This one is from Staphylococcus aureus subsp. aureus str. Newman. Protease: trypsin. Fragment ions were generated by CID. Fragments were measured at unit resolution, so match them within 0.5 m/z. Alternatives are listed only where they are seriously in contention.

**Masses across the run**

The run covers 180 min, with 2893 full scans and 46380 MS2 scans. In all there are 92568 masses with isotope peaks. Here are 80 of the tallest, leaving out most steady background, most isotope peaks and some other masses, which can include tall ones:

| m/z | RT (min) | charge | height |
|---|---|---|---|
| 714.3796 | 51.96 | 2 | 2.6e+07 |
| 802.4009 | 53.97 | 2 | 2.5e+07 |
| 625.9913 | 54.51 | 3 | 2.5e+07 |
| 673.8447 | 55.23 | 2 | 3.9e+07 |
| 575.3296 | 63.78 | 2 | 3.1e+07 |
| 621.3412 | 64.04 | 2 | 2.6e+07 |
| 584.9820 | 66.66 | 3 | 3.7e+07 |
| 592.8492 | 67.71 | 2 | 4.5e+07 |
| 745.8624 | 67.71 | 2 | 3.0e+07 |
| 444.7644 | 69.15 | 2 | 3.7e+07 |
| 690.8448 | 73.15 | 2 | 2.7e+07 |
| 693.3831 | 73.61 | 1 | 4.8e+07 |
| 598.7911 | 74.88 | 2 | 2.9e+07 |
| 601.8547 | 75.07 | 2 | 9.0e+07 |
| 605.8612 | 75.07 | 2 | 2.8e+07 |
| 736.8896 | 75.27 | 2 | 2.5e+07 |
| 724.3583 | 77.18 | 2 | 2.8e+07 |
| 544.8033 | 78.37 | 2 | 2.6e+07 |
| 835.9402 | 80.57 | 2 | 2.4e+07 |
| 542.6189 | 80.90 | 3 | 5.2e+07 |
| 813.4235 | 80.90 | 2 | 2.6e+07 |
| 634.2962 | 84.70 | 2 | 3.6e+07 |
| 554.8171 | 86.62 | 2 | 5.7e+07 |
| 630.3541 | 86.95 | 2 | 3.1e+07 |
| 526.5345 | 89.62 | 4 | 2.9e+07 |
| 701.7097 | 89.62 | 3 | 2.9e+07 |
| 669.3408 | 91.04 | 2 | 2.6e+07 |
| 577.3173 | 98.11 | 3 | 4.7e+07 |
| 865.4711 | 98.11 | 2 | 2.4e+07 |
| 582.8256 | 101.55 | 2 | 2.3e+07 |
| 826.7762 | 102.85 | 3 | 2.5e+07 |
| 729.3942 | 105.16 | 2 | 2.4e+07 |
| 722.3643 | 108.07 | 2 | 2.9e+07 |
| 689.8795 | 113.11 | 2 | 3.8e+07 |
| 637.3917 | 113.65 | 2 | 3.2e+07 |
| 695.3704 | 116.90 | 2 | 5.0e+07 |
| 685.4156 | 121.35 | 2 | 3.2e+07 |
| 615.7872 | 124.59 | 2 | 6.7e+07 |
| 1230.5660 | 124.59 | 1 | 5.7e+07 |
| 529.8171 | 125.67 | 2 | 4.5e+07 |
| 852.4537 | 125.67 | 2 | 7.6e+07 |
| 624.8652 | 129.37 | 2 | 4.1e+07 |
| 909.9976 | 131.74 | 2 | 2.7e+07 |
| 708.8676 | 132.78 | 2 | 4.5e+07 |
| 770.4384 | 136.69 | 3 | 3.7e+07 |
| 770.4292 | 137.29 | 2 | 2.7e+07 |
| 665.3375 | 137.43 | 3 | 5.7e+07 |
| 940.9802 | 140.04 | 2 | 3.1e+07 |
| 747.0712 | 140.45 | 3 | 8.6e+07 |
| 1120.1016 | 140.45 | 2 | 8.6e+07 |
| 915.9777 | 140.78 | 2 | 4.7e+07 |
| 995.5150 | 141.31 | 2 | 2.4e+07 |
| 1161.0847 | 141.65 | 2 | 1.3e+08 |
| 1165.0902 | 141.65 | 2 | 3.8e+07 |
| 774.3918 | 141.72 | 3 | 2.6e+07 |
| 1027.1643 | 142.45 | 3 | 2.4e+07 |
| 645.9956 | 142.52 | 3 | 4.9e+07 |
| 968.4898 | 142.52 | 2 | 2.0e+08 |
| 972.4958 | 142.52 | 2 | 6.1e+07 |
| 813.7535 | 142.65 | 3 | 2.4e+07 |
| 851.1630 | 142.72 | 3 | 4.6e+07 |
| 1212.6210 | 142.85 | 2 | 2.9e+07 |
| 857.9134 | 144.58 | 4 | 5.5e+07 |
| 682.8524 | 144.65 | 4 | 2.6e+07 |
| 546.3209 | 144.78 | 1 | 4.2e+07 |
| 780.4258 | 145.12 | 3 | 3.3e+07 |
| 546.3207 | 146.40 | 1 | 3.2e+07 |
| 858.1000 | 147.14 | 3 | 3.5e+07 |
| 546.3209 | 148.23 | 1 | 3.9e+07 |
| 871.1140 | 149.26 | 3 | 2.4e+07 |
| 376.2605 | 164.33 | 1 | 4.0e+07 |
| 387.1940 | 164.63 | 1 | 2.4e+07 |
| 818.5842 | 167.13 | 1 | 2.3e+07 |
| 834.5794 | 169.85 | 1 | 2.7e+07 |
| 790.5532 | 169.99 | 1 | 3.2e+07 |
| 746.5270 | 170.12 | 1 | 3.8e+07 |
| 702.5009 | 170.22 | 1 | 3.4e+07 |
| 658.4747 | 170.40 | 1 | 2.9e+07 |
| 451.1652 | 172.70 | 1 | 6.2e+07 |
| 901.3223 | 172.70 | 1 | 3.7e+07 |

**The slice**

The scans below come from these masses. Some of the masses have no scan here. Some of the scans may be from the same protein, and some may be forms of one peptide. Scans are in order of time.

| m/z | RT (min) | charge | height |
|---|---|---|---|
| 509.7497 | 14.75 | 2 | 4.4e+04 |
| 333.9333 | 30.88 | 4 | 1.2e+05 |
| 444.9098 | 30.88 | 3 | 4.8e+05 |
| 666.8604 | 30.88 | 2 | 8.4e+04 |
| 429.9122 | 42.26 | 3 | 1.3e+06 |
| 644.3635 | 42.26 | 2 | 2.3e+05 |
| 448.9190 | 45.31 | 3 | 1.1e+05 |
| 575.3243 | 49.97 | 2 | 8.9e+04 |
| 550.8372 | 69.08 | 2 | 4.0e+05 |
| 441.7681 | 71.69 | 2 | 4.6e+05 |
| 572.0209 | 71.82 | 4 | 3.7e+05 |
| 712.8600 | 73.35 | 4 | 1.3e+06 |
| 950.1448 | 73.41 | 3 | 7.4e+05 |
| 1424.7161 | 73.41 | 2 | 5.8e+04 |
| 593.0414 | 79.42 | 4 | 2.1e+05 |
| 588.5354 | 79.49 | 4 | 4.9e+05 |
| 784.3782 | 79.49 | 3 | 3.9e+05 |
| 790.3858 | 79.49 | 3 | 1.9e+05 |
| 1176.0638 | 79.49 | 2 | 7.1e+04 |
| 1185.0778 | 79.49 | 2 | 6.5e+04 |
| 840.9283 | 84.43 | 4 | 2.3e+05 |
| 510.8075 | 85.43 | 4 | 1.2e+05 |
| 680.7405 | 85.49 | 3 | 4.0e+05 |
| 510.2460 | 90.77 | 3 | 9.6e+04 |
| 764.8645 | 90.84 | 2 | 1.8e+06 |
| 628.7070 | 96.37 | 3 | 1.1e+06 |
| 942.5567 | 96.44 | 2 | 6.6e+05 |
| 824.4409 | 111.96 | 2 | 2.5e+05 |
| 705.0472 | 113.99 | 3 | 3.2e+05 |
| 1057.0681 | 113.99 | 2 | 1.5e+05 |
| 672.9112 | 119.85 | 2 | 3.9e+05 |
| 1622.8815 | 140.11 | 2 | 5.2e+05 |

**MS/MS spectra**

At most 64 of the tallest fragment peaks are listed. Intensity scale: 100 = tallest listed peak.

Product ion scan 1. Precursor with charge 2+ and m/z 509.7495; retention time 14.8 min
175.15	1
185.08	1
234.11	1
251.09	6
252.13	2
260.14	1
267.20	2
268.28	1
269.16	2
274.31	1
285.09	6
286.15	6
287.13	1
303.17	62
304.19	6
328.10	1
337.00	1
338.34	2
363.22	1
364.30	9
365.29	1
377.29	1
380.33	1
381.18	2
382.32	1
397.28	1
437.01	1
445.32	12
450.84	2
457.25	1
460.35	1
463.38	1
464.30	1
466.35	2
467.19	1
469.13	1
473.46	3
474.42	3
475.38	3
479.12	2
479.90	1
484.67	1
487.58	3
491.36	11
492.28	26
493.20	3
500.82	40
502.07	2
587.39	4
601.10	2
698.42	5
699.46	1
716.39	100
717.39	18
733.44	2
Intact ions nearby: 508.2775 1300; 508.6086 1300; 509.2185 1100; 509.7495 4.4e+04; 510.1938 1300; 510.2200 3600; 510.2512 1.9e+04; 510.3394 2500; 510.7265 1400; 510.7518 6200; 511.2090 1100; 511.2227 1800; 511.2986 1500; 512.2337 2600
Fragment assignments: 303.17 [y2 +QR] | 445.32 [y7²⁺] | 502.07 [b4] | 716.39 [b6 +VD] | 285.09 [y2-H2O] | 698.42 [b6-H2O] | 500.82 [p-H2O²⁺] | 699.46 [b6-H2O M+1] | 717.39 [b6 M+1]
Best hit: ERSEVDQR
Confidence: almost certain, 98%

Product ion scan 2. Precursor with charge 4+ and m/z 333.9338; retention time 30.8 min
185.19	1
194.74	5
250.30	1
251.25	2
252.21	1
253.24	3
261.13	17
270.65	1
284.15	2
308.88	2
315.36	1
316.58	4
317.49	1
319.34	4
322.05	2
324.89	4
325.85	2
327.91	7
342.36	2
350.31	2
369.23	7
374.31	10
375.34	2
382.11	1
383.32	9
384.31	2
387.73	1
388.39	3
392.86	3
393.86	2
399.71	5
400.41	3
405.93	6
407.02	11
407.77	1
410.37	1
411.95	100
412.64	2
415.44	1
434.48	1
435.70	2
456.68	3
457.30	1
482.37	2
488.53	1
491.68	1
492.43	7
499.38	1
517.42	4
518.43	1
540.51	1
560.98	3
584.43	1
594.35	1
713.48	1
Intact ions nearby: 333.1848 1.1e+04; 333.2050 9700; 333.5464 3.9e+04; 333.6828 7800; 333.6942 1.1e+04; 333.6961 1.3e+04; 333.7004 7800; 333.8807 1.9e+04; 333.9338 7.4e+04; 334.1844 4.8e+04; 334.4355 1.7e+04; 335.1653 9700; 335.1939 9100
Fragment assignments: 261.13 [y4²⁺] | 383.32 [y6²⁺ +DE] | 456.68 [y7²⁺ +F] | 492.43 [y8²⁺ +A] | 560.98 [y9²⁺ +H] | 411.95 [y10³⁺ +I] | 350.31 [b3 +VIH] | 407.02 [b7²⁺] | 374.31 [y9³⁺ or y6-H2O²⁺]
Best hit: VIHAFDETK[Label:13C(6)15N(2)]EK[Label:13C(6)15N(2)]
Confidence: almost certain, 99%

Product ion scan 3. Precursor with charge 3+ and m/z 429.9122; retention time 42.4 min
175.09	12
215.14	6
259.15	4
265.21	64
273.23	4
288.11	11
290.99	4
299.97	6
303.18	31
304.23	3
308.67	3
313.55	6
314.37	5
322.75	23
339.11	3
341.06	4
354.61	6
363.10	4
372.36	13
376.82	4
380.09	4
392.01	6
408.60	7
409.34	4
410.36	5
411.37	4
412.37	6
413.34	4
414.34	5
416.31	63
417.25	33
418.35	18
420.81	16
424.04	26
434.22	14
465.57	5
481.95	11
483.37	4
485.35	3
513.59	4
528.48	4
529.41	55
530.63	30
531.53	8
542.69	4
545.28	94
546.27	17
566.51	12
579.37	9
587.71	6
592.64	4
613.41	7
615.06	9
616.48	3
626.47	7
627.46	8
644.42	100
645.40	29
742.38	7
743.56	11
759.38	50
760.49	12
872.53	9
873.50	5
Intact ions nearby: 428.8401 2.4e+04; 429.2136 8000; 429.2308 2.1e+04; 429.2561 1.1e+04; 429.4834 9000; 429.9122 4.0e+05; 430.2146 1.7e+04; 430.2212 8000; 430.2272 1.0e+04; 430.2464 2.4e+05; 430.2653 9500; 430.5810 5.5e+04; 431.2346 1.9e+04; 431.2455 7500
Fragment assignments: 175.09 [y1 +R] | 303.18 [y2 +K] | 416.31 [y3 +I] | 529.41 [y4 +L] | 265.21 [y4²⁺] | 644.42 [y5 +D] | 743.56 [y6 +V] | 372.36 [y6²⁺] | 566.51 [y9²⁺ +MEQ] | 288.11 [b2 +RM] | 545.28 [b4 +EQ] | 759.38 [b6 +VD] | 872.53 [b7 +L] | 742.38 [b6-NH3] | 322.75 [y5²⁺ or b5²⁺] | 424.04 [p-H2O³⁺] | 546.27 [b4 M+1] | 645.40 [y5 M+1] | 760.49 [b6 M+1] | 873.50 [b7 M+1]
Best hit: RMEQVDLIKR
Confidence: almost certain, 99%

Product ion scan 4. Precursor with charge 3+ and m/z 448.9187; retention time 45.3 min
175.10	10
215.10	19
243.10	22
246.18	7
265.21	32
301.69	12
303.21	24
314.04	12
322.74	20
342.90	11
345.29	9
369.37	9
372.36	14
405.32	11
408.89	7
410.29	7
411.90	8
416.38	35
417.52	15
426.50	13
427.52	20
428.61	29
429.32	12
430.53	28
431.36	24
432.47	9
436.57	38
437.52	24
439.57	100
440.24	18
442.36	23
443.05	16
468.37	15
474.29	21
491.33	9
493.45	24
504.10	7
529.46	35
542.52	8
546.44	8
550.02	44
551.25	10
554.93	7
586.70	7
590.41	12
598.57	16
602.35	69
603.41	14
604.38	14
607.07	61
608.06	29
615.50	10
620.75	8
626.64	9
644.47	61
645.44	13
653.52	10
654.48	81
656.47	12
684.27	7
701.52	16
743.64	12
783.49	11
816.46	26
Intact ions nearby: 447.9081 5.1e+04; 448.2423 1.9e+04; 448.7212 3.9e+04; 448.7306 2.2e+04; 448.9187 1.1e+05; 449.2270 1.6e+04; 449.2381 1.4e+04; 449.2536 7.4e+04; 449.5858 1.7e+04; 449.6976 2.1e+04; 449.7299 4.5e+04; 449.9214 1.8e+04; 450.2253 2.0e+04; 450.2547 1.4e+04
Relative to scan 3, this peptide measures about 57.02 Da heavier. The peaks in common include that scan's y1, y2, y3, y4, y4²⁺, y5, y6 and y6²⁺. Moved by the same mass: scan 3's b2 to 345.29, b4 to 602.35, b6 to 816.46.
Fragment assignments: 175.10 [y1 +R] | 303.21 [y2 +K] | 416.38 [y3 +I] | 529.46 [y4 +L] | 265.21 [y4²⁺] | 644.47 [y5 +D] | 322.74 [y5²⁺] | 743.64 [y6 +V] | 372.36 [y6²⁺] | 436.57 [y7²⁺ +Q] | 345.29 [b2 +[Carbamidomethyl]-RM] | 474.29 [b3 +E] | 602.35 [b4 +Q] | 301.69 [b4²⁺] | 816.46 [b6 +VD] | 408.89 [b6²⁺] | 443.05 [p-H2O³⁺] | 603.41 [b4 M+1] | 645.44 [y5 M+1]
Best hit: [Carbamidomethyl]-RMEQVDLIKR
Confidence: more likely than not, 70%

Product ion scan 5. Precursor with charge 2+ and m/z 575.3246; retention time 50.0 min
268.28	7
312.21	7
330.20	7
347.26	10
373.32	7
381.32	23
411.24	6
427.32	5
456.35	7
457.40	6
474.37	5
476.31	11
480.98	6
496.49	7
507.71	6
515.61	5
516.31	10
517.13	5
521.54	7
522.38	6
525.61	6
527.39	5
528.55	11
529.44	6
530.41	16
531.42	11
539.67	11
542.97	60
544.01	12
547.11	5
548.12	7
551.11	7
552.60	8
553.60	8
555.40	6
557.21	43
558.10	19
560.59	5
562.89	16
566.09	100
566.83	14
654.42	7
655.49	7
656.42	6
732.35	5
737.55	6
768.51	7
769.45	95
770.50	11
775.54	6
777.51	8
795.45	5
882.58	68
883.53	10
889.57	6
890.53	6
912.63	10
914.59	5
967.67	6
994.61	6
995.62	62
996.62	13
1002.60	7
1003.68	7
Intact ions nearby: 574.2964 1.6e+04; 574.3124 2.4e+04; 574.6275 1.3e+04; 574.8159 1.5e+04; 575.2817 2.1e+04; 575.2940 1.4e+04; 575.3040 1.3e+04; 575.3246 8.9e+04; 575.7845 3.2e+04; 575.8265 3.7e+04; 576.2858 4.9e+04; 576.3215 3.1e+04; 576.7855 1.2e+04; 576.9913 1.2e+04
Fragment assignments: 268.28 [y2 +IK[Label:13C(6)15N(2)]] | 381.32 [y3 +L] | 496.49 [y4 +D] | 427.32 [b3 +R[Label:13C(6)15N(4)]ME] | 555.40 [b4 +Q] | 654.42 [b5 +V] | 769.45 [b6 +D] | 882.58 [b7 +L] | 995.62 [b8 +I] | 566.09 [p-H2O²⁺] | 770.50 [b6 M+1] | 883.53 [b7 M+1] | 996.62 [b8 M+1]
Best hit: R[Label:13C(6)15N(4)]MEQVDLIK[Label:13C(6)15N(2)]
Confidence: almost certain, 99%

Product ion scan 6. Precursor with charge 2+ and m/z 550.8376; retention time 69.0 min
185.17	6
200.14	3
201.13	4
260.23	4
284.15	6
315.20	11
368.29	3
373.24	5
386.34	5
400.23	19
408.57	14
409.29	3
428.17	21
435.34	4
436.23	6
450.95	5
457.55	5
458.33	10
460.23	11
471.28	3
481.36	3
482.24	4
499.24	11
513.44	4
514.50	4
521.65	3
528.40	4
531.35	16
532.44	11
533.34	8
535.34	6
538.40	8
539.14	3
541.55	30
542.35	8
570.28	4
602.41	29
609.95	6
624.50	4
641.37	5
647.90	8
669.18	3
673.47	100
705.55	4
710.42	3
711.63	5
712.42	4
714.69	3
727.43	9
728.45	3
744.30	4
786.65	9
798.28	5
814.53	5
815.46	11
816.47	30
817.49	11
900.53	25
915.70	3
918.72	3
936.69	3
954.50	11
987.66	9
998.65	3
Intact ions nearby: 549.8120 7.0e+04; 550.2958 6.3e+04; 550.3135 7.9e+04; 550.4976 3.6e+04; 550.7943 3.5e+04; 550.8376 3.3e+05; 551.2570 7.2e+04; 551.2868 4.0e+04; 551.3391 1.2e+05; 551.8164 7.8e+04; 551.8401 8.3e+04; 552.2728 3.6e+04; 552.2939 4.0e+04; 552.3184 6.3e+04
Fragment assignments: 260.23 [y2 +IK] | 373.24 [y3 +L] | 460.23 [y4 +S] | 531.35 [y5 +A] | 602.41 [y6 +A] | 673.47 [y7 +A] | 786.65 [y8 +I] | 900.53 [y9 +N] | 987.66 [y10 +S] | 201.13 [b2 +IS] | 315.20 [b3 +N] | 428.17 [b4 +I] | 499.24 [b5 +A] | 570.28 [b6 +A] | 641.37 [b7 +A] | 954.50 [b10 +SLI] | 481.36 [b5-H2O] | 482.24 [b5-NH3] | 710.42 [b8-H2O] | 400.23 [a4] | 471.28 [a5] | 541.55 [p-H2O²⁺]
Best hit: ISNIAAASLIK
Confidence: almost certain, 99%

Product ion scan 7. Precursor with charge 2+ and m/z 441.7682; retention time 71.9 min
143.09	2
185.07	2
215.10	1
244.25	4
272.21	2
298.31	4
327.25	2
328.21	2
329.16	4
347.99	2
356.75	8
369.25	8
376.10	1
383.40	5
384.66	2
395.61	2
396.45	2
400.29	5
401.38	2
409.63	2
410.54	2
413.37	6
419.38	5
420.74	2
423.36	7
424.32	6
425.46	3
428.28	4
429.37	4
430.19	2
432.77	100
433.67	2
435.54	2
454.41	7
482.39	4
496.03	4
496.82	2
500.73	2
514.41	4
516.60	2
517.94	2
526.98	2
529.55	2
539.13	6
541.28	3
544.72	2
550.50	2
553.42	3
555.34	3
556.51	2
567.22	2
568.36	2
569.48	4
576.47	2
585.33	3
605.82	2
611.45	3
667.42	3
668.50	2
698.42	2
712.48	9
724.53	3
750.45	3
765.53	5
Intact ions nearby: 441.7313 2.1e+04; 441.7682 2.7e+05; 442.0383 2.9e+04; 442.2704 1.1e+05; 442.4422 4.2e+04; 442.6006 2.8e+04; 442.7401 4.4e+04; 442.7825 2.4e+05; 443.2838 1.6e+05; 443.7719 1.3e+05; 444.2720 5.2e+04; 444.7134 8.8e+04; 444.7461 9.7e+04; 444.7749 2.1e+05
Fragment assignments: 298.31 [y2 +LR[Label:13C(6)15N(4)]] | 369.25 [y3 +A] | 482.39 [y4 +L] | 611.45 [y5 +E] | 712.48 [y6 +T] | 356.75 [y6²⁺] | 514.41 [b5] | 585.33 [b6 +A] | 244.25 [a3] | 432.77 [p-H2O²⁺]
Best hit: GLTELALR[Label:13C(6)15N(4)]
Confidence: almost certain, 99%

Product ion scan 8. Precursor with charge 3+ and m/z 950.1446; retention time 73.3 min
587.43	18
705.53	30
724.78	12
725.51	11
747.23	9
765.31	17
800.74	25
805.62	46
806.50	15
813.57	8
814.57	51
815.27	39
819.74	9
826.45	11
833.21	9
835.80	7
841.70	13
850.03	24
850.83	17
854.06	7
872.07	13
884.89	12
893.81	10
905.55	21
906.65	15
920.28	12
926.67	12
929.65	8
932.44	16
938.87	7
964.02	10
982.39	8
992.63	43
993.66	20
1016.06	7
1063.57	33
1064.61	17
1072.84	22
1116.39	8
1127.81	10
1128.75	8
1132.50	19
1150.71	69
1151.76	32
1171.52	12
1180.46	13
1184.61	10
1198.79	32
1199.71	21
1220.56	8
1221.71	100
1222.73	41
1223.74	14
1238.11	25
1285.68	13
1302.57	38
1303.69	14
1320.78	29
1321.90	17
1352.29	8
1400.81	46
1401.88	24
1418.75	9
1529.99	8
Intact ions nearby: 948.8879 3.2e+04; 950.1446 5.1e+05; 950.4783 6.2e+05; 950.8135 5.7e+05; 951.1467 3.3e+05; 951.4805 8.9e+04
Fragment assignments: 705.53 [y6] | 905.55 [y8 +SL] | 992.63 [y9 +S] | 1063.57 [y10 +A] | 1150.71 [y11 +S] | 1221.71 [y12 +A] | 1320.78 [y13 +V] | 587.43 [b5] | 813.57 [b7 +PE] | 926.67 [b8 +L] | 1127.81 [b10 +SN] | 1198.79 [b11 +A] | 1285.68 [b12 +S] | 1400.81 [b13 +D] | 765.31 [b14²⁺ +K] | 814.57 [b15²⁺ +V] | 850.03 [b16²⁺ +A] | 893.81 [b17²⁺ +S] | 1016.06 [b20²⁺ +ASS] | 1072.84 [b21²⁺ +L] | 1116.39 [b22²⁺ +S] | 1180.46 [b23²⁺ +Q] | 1302.57 [b25²⁺ +DE] | 805.62 [b15-H2O²⁺] | 920.28 [b18-H2O²⁺] | 906.65 [y8 M+1] | 993.66 [y9 M+1] | 1064.61 [y10 M+1] | 1128.75 [b10 M+1] | 1151.76 [y11 M+1] | 1199.71 [b11 M+1] | 1222.73 [y12 M+1] | 1321.90 [y13 M+1] | 1401.88 [b13 M+1]
Best hit: SETIRPELSNASDKVASASSLSQDEVK
Confidence: almost certain, 99%

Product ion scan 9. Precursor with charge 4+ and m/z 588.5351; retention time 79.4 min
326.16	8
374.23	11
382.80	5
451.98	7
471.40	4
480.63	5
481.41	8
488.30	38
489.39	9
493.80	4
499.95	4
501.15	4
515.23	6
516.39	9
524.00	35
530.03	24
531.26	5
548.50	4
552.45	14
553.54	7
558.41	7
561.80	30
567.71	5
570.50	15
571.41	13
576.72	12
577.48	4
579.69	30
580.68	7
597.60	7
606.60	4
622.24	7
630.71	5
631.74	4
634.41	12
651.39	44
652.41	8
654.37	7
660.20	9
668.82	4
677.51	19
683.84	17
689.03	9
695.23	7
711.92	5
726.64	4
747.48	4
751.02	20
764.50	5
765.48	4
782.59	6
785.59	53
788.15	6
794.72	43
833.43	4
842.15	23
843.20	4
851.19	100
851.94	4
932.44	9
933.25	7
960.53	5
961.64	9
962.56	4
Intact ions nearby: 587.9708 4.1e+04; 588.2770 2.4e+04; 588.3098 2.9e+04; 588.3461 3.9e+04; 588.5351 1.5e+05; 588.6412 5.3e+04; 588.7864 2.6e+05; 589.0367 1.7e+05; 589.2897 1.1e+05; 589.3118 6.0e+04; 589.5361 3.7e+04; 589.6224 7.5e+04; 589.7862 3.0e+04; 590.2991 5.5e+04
Fragment assignments: 374.23 [y3 +AQR] | 488.30 [y4 +N] | 651.39 [y5 +Y] | 326.16 [y5²⁺] | 764.50 [y6 +L] | 579.69 [y9²⁺ +C[Carbamidomethyl]FS] | 695.23 [b6] | 677.51 [b11²⁺] | 751.02 [b12²⁺ +F] | 794.72 [b13²⁺ +S] | 530.03 [b13³⁺] | 851.19 [b14²⁺ +L] | 932.44 [b15²⁺ +Y] | 660.20 [b16³⁺ +N] | 683.84 [b17³⁺ +A] | 634.41 [y5-NH3] | 833.43 [y7-H2O] | 785.59 [b13-H2O²⁺] | 842.15 [b14-H2O²⁺] | 489.39 [y4 M+1] | 652.41 [y5 M+1]
Best hit: SDQHNLKEQLC[Carbamidomethyl]FSLYNAQR
Confidence: almost certain, 99%

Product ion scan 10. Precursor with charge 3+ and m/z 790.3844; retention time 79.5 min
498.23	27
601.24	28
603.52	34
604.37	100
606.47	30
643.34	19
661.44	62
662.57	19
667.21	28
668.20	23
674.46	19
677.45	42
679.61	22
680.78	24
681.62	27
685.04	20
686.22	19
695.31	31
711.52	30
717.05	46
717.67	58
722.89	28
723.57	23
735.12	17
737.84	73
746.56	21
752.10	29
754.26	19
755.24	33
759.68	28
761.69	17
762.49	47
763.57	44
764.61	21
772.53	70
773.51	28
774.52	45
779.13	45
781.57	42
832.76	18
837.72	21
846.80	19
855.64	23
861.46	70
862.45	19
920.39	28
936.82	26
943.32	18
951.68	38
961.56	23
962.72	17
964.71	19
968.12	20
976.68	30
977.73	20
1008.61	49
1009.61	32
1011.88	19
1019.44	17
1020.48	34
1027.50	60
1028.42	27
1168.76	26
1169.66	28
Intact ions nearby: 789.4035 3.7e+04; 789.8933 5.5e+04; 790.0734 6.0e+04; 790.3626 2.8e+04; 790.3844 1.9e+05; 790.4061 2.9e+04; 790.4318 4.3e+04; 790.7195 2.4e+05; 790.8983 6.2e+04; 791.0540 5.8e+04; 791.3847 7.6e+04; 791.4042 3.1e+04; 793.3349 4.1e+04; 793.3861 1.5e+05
Fragment assignments: 661.44 [y5] | 774.52 [y6 +L] | 861.46 [y7 +S] | 1008.61 [y8 +F] | 1168.76 [y9 +C[Carbamidomethyl]] | 951.68 [y15²⁺] | 695.31 [b6] | 681.62 [b11²⁺] | 755.24 [b12²⁺ +F] | 936.82 [b15²⁺ +SLY] | 662.57 [y5 M+1] | 862.45 [y7 M+1] | 1009.61 [y8 M+1]
Best hit: SDQHNLK[Label:13C(6)15N(2)]EQLC[Carbamidomethyl]FSLYNAQR[Label:13C(6)15N(4)]
Confidence: almost certain, 99%

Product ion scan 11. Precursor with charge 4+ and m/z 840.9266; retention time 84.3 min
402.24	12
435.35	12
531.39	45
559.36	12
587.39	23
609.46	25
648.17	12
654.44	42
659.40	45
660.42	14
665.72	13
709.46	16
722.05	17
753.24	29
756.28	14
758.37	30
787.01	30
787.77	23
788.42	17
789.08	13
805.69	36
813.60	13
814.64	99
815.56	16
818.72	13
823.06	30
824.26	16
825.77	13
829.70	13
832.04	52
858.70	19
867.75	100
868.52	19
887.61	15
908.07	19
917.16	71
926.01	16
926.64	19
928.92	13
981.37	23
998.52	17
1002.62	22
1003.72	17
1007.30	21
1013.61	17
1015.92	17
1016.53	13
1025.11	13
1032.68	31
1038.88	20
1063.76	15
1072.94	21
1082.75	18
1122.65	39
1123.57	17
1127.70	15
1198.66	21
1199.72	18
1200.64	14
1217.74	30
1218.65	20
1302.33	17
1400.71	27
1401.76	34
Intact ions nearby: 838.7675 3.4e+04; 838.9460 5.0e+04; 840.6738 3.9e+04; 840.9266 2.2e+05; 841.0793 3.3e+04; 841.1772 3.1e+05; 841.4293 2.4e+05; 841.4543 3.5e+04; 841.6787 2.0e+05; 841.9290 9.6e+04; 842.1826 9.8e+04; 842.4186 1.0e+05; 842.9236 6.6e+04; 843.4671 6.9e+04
Compared with scan 8, this peptide measures about 512.27 Da heavier. The peaks in common include that scan's b5, b7, b8, b10, b11, b13, b15²⁺ and b25²⁺. Shifted by that mass: that scan's y6 to 1217.74 (y10 here).
Fragment assignments: 402.24 [y3 +LNR] | 531.39 [y4 +E] | 659.40 [y5 +K] | 758.37 [y6 +V] | 887.61 [y7 +E] | 1002.62 [y8 +D] | 1217.74 [y10 +SQ] | 609.46 [y10²⁺] | 788.42 [y14²⁺] | 832.04 [y15²⁺ +S] | 867.75 [y16²⁺ +A] | 917.16 [y17²⁺ +V] | 981.37 [y18²⁺ +K] | 654.44 [y18³⁺] | 1038.88 [y19²⁺ +D] | 722.05 [y20³⁺ +S] | 587.39 [b5] | 813.60 [b7 +PE] | 926.64 [b8 +L] | 1013.61 [b9 +S] | 1127.70 [b10 +N] | 1198.66 [b11 +A] | 1400.71 [b13 +SD] | 814.64 [b15²⁺ +KV] | 825.77 [b24³⁺] | 1302.33 [b25²⁺ +E] | 805.69 [b15-H2O²⁺] | 1063.76 [b21-H2O²⁺] | 559.36 [a5] | 660.42 [y5 M+1] | 1003.72 [y8 M+1] | 1199.72 [b11 M+1] | 1218.65 [y10 M+1]
Best hit: SETIRPELSNASDKVASASSLSQDEVKELNR
Confidence: almost certain, 99%

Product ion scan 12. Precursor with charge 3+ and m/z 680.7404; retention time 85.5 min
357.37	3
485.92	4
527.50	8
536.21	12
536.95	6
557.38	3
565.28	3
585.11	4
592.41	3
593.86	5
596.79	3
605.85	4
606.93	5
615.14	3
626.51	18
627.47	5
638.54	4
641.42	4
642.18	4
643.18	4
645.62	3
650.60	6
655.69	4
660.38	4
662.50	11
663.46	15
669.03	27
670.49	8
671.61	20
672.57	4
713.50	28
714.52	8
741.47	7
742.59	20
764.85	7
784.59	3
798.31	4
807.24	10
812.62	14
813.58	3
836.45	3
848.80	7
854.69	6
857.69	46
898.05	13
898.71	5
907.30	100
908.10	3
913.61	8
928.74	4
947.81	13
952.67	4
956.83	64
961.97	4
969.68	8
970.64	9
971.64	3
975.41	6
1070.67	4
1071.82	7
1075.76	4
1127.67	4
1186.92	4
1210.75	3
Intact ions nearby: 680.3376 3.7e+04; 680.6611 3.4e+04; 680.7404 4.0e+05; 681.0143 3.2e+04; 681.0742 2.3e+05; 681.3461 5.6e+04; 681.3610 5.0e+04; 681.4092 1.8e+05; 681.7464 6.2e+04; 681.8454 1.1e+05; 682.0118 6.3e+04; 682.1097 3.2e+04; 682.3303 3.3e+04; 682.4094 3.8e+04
Fragment assignments: 626.51 [y5] | 713.50 [y6 +S] | 812.62 [y7 +V] | 913.61 [y8 +T] | 970.64 [y9 +G] | 1071.82 [y10 +T] | 593.86 [y11²⁺ +D] | 650.60 [y12²⁺ +L] | 742.59 [y14²⁺ +LA] | 807.24 [y15²⁺ +E] | 857.69 [y16²⁺ +T] | 907.30 [y17²⁺ +V] | 956.83 [y18²⁺ +V] | 557.38 [b5] | 670.49 [b6 +L] | 741.47 [b7 +A] | 854.69 [b8 +L] | 969.68 [b9 +D] | 1070.67 [b10 +T] | 1127.67 [b11 +G] | 898.05 [y17-H2O²⁺] | 947.81 [y18-H2O²⁺] | 1210.75 [b12-H2O] | 536.21 [b10²⁺ or y10²⁺] | 627.47 [y5 M+1] | 714.52 [y6 M+1] | 813.58 [y7 M+1] | 971.64 [y9 M+1]
Best hit: KVVTELALDTGTVSPLLKR
Confidence: almost certain, 99%

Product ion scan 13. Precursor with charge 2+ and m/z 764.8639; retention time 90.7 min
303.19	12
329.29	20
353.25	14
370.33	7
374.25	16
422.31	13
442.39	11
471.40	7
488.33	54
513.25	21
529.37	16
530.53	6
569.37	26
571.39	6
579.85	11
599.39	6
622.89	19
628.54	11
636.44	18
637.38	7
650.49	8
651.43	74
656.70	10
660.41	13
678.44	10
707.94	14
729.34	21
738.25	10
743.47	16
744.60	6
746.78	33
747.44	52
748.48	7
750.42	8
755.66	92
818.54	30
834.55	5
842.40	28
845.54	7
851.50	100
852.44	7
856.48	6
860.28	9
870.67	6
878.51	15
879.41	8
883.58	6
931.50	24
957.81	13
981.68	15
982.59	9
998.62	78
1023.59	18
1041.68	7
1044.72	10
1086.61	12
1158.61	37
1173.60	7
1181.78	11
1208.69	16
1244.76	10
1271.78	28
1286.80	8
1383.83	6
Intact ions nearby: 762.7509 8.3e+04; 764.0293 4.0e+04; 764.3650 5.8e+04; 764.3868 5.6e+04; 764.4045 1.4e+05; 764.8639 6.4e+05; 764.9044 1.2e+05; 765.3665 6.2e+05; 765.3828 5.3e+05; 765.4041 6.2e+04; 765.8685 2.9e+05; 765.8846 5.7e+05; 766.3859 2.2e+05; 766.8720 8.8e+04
Compared with scan 9, this peptide measures about 822.40 Da lighter. Shared peaks include that scan's y3, y4, y5 and y9²⁺.
Fragment assignments: 303.19 [y2 +QR] | 374.25 [y3 +A] | 488.33 [y4 +N] | 651.43 [y5 +Y] | 851.50 [y7 +SL] | 998.62 [y8 +F] | 1158.61 [y9 +C[Carbamidomethyl]] | 579.85 [y9²⁺] | 1271.78 [y10 +L] | 636.44 [y10²⁺] | 678.44 [b5] | 878.51 [b7 +SL] | 1041.68 [b8 +Y] | 471.40 [y4-NH3] | 834.55 [y7-NH3] | 353.25 [b3-H2O] | 513.25 [b4-H2O] | 660.41 [b5-H2O] | 1023.59 [b8-H2O] | 1208.69 [b10-H2O] | 747.44 [b6-H2O or y6-NH3] | 755.66 [p-H2O²⁺] | 852.44 [y7 M+1] | 879.41 [b7 M+1]
Best hit: EQLC[Carbamidomethyl]FSLYNAQR
Confidence: almost certain, 99%

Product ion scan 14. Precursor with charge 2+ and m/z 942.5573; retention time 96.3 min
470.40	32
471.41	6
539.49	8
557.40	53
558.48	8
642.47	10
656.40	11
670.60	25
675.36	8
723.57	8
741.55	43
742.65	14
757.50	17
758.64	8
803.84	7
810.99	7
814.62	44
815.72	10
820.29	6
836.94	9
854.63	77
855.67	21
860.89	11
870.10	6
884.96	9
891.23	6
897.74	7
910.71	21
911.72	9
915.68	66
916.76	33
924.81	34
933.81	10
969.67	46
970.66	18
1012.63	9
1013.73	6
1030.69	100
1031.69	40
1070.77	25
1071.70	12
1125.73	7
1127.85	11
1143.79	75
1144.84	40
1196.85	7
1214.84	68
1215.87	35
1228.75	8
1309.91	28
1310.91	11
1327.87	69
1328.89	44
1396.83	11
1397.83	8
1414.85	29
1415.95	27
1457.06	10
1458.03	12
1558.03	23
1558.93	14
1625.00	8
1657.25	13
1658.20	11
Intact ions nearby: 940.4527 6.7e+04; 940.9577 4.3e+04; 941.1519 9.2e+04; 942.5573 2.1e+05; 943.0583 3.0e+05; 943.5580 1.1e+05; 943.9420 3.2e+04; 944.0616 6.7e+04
Compared with scan 12, the neutral mass is about 156.10 Da lighter. The peaks in common include that scan's b6, b7, b8, b9, b10 and b11. Shifted by that mass: scan 12's y5 to 470.40 (y4 here), y7 to 656.40 (y6 here), y8 to 757.50 (y7 here), y9 to 814.62 (y8 here), y10 to 915.68 (y9 here).
Fragment assignments: 470.40 [y4] | 656.40 [y6 +VS] | 757.50 [y7 +T] | 814.62 [y8 +G] | 915.68 [y9 +T] | 1030.69 [y10 +D] | 1143.79 [y11 +L] | 1214.84 [y12 +A] | 1327.87 [y13 +L] | 1457.06 [y14 +E] | 1558.03 [y15 +T] | 670.60 [b6] | 741.55 [b7 +A] | 854.63 [b8 +L] | 969.67 [b9 +D] | 1070.77 [b10 +T] | 1127.85 [b11 +G] | 1228.75 [b12 +T] | 1414.85 [b14 +VS] | 1625.00 [b16 +PL] | 897.74 [y9-H2O] | 1012.63 [y10-H2O] | 1125.73 [y11-H2O] | 1196.85 [y12-H2O] | 820.29 [y16-H2O²⁺] | 723.57 [b7-H2O] | 1396.83 [b14-H2O] | 642.47 [a6] | 557.40 [b5 or y5] | 1309.91 [y13-H2O or b13-H2O] | 933.81 [p-H2O²⁺] | 471.41 [y4 M+1] | 742.65 [b7 M+1] | 758.64 [y7 M+1] | 815.72 [y8 M+1] | 855.67 [b8 M+1] | 916.76 [y9 M+1] | 970.66 [b9 M+1] | 1031.69 [y10 M+1] | 1071.70 [b10 M+1] | 1144.84 [y11 M+1] | 1215.87 [y12 M+1] | 1328.89 [y13 M+1] | 1415.95 [b14 M+1] | 1558.93 [y15 M+1]
Best hit: KVVTELALDTGTVSPLLK
Confidence: almost certain, 99%

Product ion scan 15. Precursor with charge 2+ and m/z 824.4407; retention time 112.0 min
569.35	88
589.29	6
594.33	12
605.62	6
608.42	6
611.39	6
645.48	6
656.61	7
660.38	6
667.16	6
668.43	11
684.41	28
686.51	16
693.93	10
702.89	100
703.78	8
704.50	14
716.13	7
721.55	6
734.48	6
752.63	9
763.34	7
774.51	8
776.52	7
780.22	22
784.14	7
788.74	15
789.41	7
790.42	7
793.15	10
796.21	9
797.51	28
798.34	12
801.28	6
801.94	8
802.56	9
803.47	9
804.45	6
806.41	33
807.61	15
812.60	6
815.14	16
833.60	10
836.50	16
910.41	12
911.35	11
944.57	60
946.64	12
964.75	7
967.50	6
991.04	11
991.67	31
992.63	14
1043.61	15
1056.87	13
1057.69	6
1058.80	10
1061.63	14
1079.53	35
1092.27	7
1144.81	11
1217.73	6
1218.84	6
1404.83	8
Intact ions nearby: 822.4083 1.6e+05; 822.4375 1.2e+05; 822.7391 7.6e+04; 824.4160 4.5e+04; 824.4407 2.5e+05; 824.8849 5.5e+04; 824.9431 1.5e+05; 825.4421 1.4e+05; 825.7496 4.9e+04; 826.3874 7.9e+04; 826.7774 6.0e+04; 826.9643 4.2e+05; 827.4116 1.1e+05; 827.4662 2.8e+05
Fragment assignments: 569.35 [y5] | 684.41 [y6 +D] | 797.51 [y7 +I] | 944.57 [y8 +F] | 1043.61 [y9 +V] | 1144.81 [y10 +T] | 1404.83 [y12 +PY] | 702.89 [y12²⁺] | 752.63 [y13²⁺ +V] | 796.21 [y14²⁺ +S] | 704.50 [b7] | 1079.53 [b10 +FID] | 1061.63 [b10-H2O] | 798.34 [y7 M+1]
Best hit: GSVPYTVFIDPPLSR
Confidence: almost certain, 99%

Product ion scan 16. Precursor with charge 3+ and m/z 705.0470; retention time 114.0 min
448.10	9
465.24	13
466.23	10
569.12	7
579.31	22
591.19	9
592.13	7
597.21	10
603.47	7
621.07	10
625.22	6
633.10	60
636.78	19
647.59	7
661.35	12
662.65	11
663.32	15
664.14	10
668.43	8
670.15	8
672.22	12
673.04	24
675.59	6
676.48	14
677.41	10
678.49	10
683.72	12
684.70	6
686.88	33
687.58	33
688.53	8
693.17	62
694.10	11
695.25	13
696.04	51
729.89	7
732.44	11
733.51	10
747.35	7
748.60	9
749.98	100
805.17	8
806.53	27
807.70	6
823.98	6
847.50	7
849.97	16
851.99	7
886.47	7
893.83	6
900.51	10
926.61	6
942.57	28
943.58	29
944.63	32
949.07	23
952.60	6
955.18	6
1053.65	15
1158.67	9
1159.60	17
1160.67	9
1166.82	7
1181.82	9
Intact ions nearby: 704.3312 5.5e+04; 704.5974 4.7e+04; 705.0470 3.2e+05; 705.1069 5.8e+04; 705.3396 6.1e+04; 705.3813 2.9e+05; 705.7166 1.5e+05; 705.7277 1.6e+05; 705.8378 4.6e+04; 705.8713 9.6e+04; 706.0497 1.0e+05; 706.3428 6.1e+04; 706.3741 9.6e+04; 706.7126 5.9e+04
Fragment assignments: 943.58 [y8] | 636.78 [y11²⁺ +EAE] | 693.17 [y12²⁺ +I] | 749.98 [y13²⁺ +L] | 806.53 [y14²⁺ +I] | 849.97 [y15²⁺ +S] | 900.51 [y16²⁺ +T] | 949.07 [y17²⁺ +P] | 633.10 [y17³⁺] | 926.61 [y8-NH3] | 597.21 [b6-H2O]
Best hit: ESPTSILIEAEESKIPEIK
Confidence: highly likely, 90%

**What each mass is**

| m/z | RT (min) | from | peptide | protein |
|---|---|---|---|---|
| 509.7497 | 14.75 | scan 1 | ERSEVDQR | mgrA |
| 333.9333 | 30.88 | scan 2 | VIHAFDETK[Label:13C(6)15N(2)]EK[Label:13C(6)15N(2)] | mgrA |
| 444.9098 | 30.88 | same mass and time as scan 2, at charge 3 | VIHAFDETK[Label:13C(6)15N(2)]EK[Label:13C(6)15N(2)] | mgrA |
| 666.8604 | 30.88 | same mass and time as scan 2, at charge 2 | VIHAFDETK[Label:13C(6)15N(2)]EK[Label:13C(6)15N(2)] | mgrA |
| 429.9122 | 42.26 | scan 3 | RMEQVDLIKR | mgrA |
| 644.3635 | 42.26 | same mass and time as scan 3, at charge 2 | RMEQVDLIKR | mgrA |
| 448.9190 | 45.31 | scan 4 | [Carbamidomethyl]-RMEQVDLIKR (uncertain) | mgrA, if the peptide is right |
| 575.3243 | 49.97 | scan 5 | R[Label:13C(6)15N(4)]MEQVDLIK[Label:13C(6)15N(2)] | mgrA |
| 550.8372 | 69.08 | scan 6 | ISNIAAASLIK | metH |
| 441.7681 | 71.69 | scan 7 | GLTELALR[Label:13C(6)15N(4)] | metH |
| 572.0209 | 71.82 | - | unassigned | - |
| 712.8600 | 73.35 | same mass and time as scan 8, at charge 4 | SETIRPELSNASDKVASASSLSQDEVK | mgrA |
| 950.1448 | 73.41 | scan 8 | SETIRPELSNASDKVASASSLSQDEVK | mgrA |
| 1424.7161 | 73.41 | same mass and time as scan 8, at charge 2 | SETIRPELSNASDKVASASSLSQDEVK | mgrA |
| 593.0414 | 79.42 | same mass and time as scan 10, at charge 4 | SDQHNLK[Label:13C(6)15N(2)]EQLC[Carbamidomethyl]FSLYNAQR[Label:13C(6)15N(4)] | mgrA |
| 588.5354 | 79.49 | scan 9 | SDQHNLKEQLC[Carbamidomethyl]FSLYNAQR | mgrA |
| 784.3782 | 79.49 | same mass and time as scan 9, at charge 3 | SDQHNLKEQLC[Carbamidomethyl]FSLYNAQR | mgrA |
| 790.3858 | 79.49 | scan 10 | SDQHNLK[Label:13C(6)15N(2)]EQLC[Carbamidomethyl]FSLYNAQR[Label:13C(6)15N(4)] | mgrA |
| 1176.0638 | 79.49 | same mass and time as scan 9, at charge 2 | SDQHNLKEQLC[Carbamidomethyl]FSLYNAQR | mgrA |
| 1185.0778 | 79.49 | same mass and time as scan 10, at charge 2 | SDQHNLK[Label:13C(6)15N(2)]EQLC[Carbamidomethyl]FSLYNAQR[Label:13C(6)15N(4)] | mgrA |
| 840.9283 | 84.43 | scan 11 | SETIRPELSNASDKVASASSLSQDEVKELNR | mgrA |
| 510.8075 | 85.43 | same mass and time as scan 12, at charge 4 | KVVTELALDTGTVSPLLKR | mgrA |
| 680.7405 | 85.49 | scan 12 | KVVTELALDTGTVSPLLKR | mgrA |
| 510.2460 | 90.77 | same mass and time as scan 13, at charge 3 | EQLC[Carbamidomethyl]FSLYNAQR | mgrA |
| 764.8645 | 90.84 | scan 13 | EQLC[Carbamidomethyl]FSLYNAQR | mgrA |
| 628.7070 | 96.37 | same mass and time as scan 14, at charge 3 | KVVTELALDTGTVSPLLK | mgrA |
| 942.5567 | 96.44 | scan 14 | KVVTELALDTGTVSPLLK | mgrA |
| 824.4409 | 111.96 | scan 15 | GSVPYTVFIDPPLSR | Pyridine nucleotide-disulfide oxidoreductase (A0A0H3KB76) |
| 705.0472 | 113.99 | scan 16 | ESPTSILIEAEESKIPEIK | Uncharacterized protein (A0A0H3K7S4) |
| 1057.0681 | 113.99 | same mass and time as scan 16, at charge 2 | ESPTSILIEAEESKIPEIK | Uncharacterized protein (A0A0H3K7S4) |
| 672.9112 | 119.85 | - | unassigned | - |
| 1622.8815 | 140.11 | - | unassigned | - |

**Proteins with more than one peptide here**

- Scans 1, 2, 3, 5, 8, 9, 10, 11, 12, 13 and 14: 10 peptides of HTH-type transcriptional regulator MgrA (mgrA, P0C1S0). These scans cover residues 2-20, 57-92, 102-132 and 137-147 of its 147 residues. Scan 4 may belong here too.
- Scans 6 and 7: 2 peptides of 5-methyltetrahydrofolate-homocysteine methyltransferase (metH, A0A0H3KAS5). These scans cover residues 365-375 and 437-444 of its 613 residues.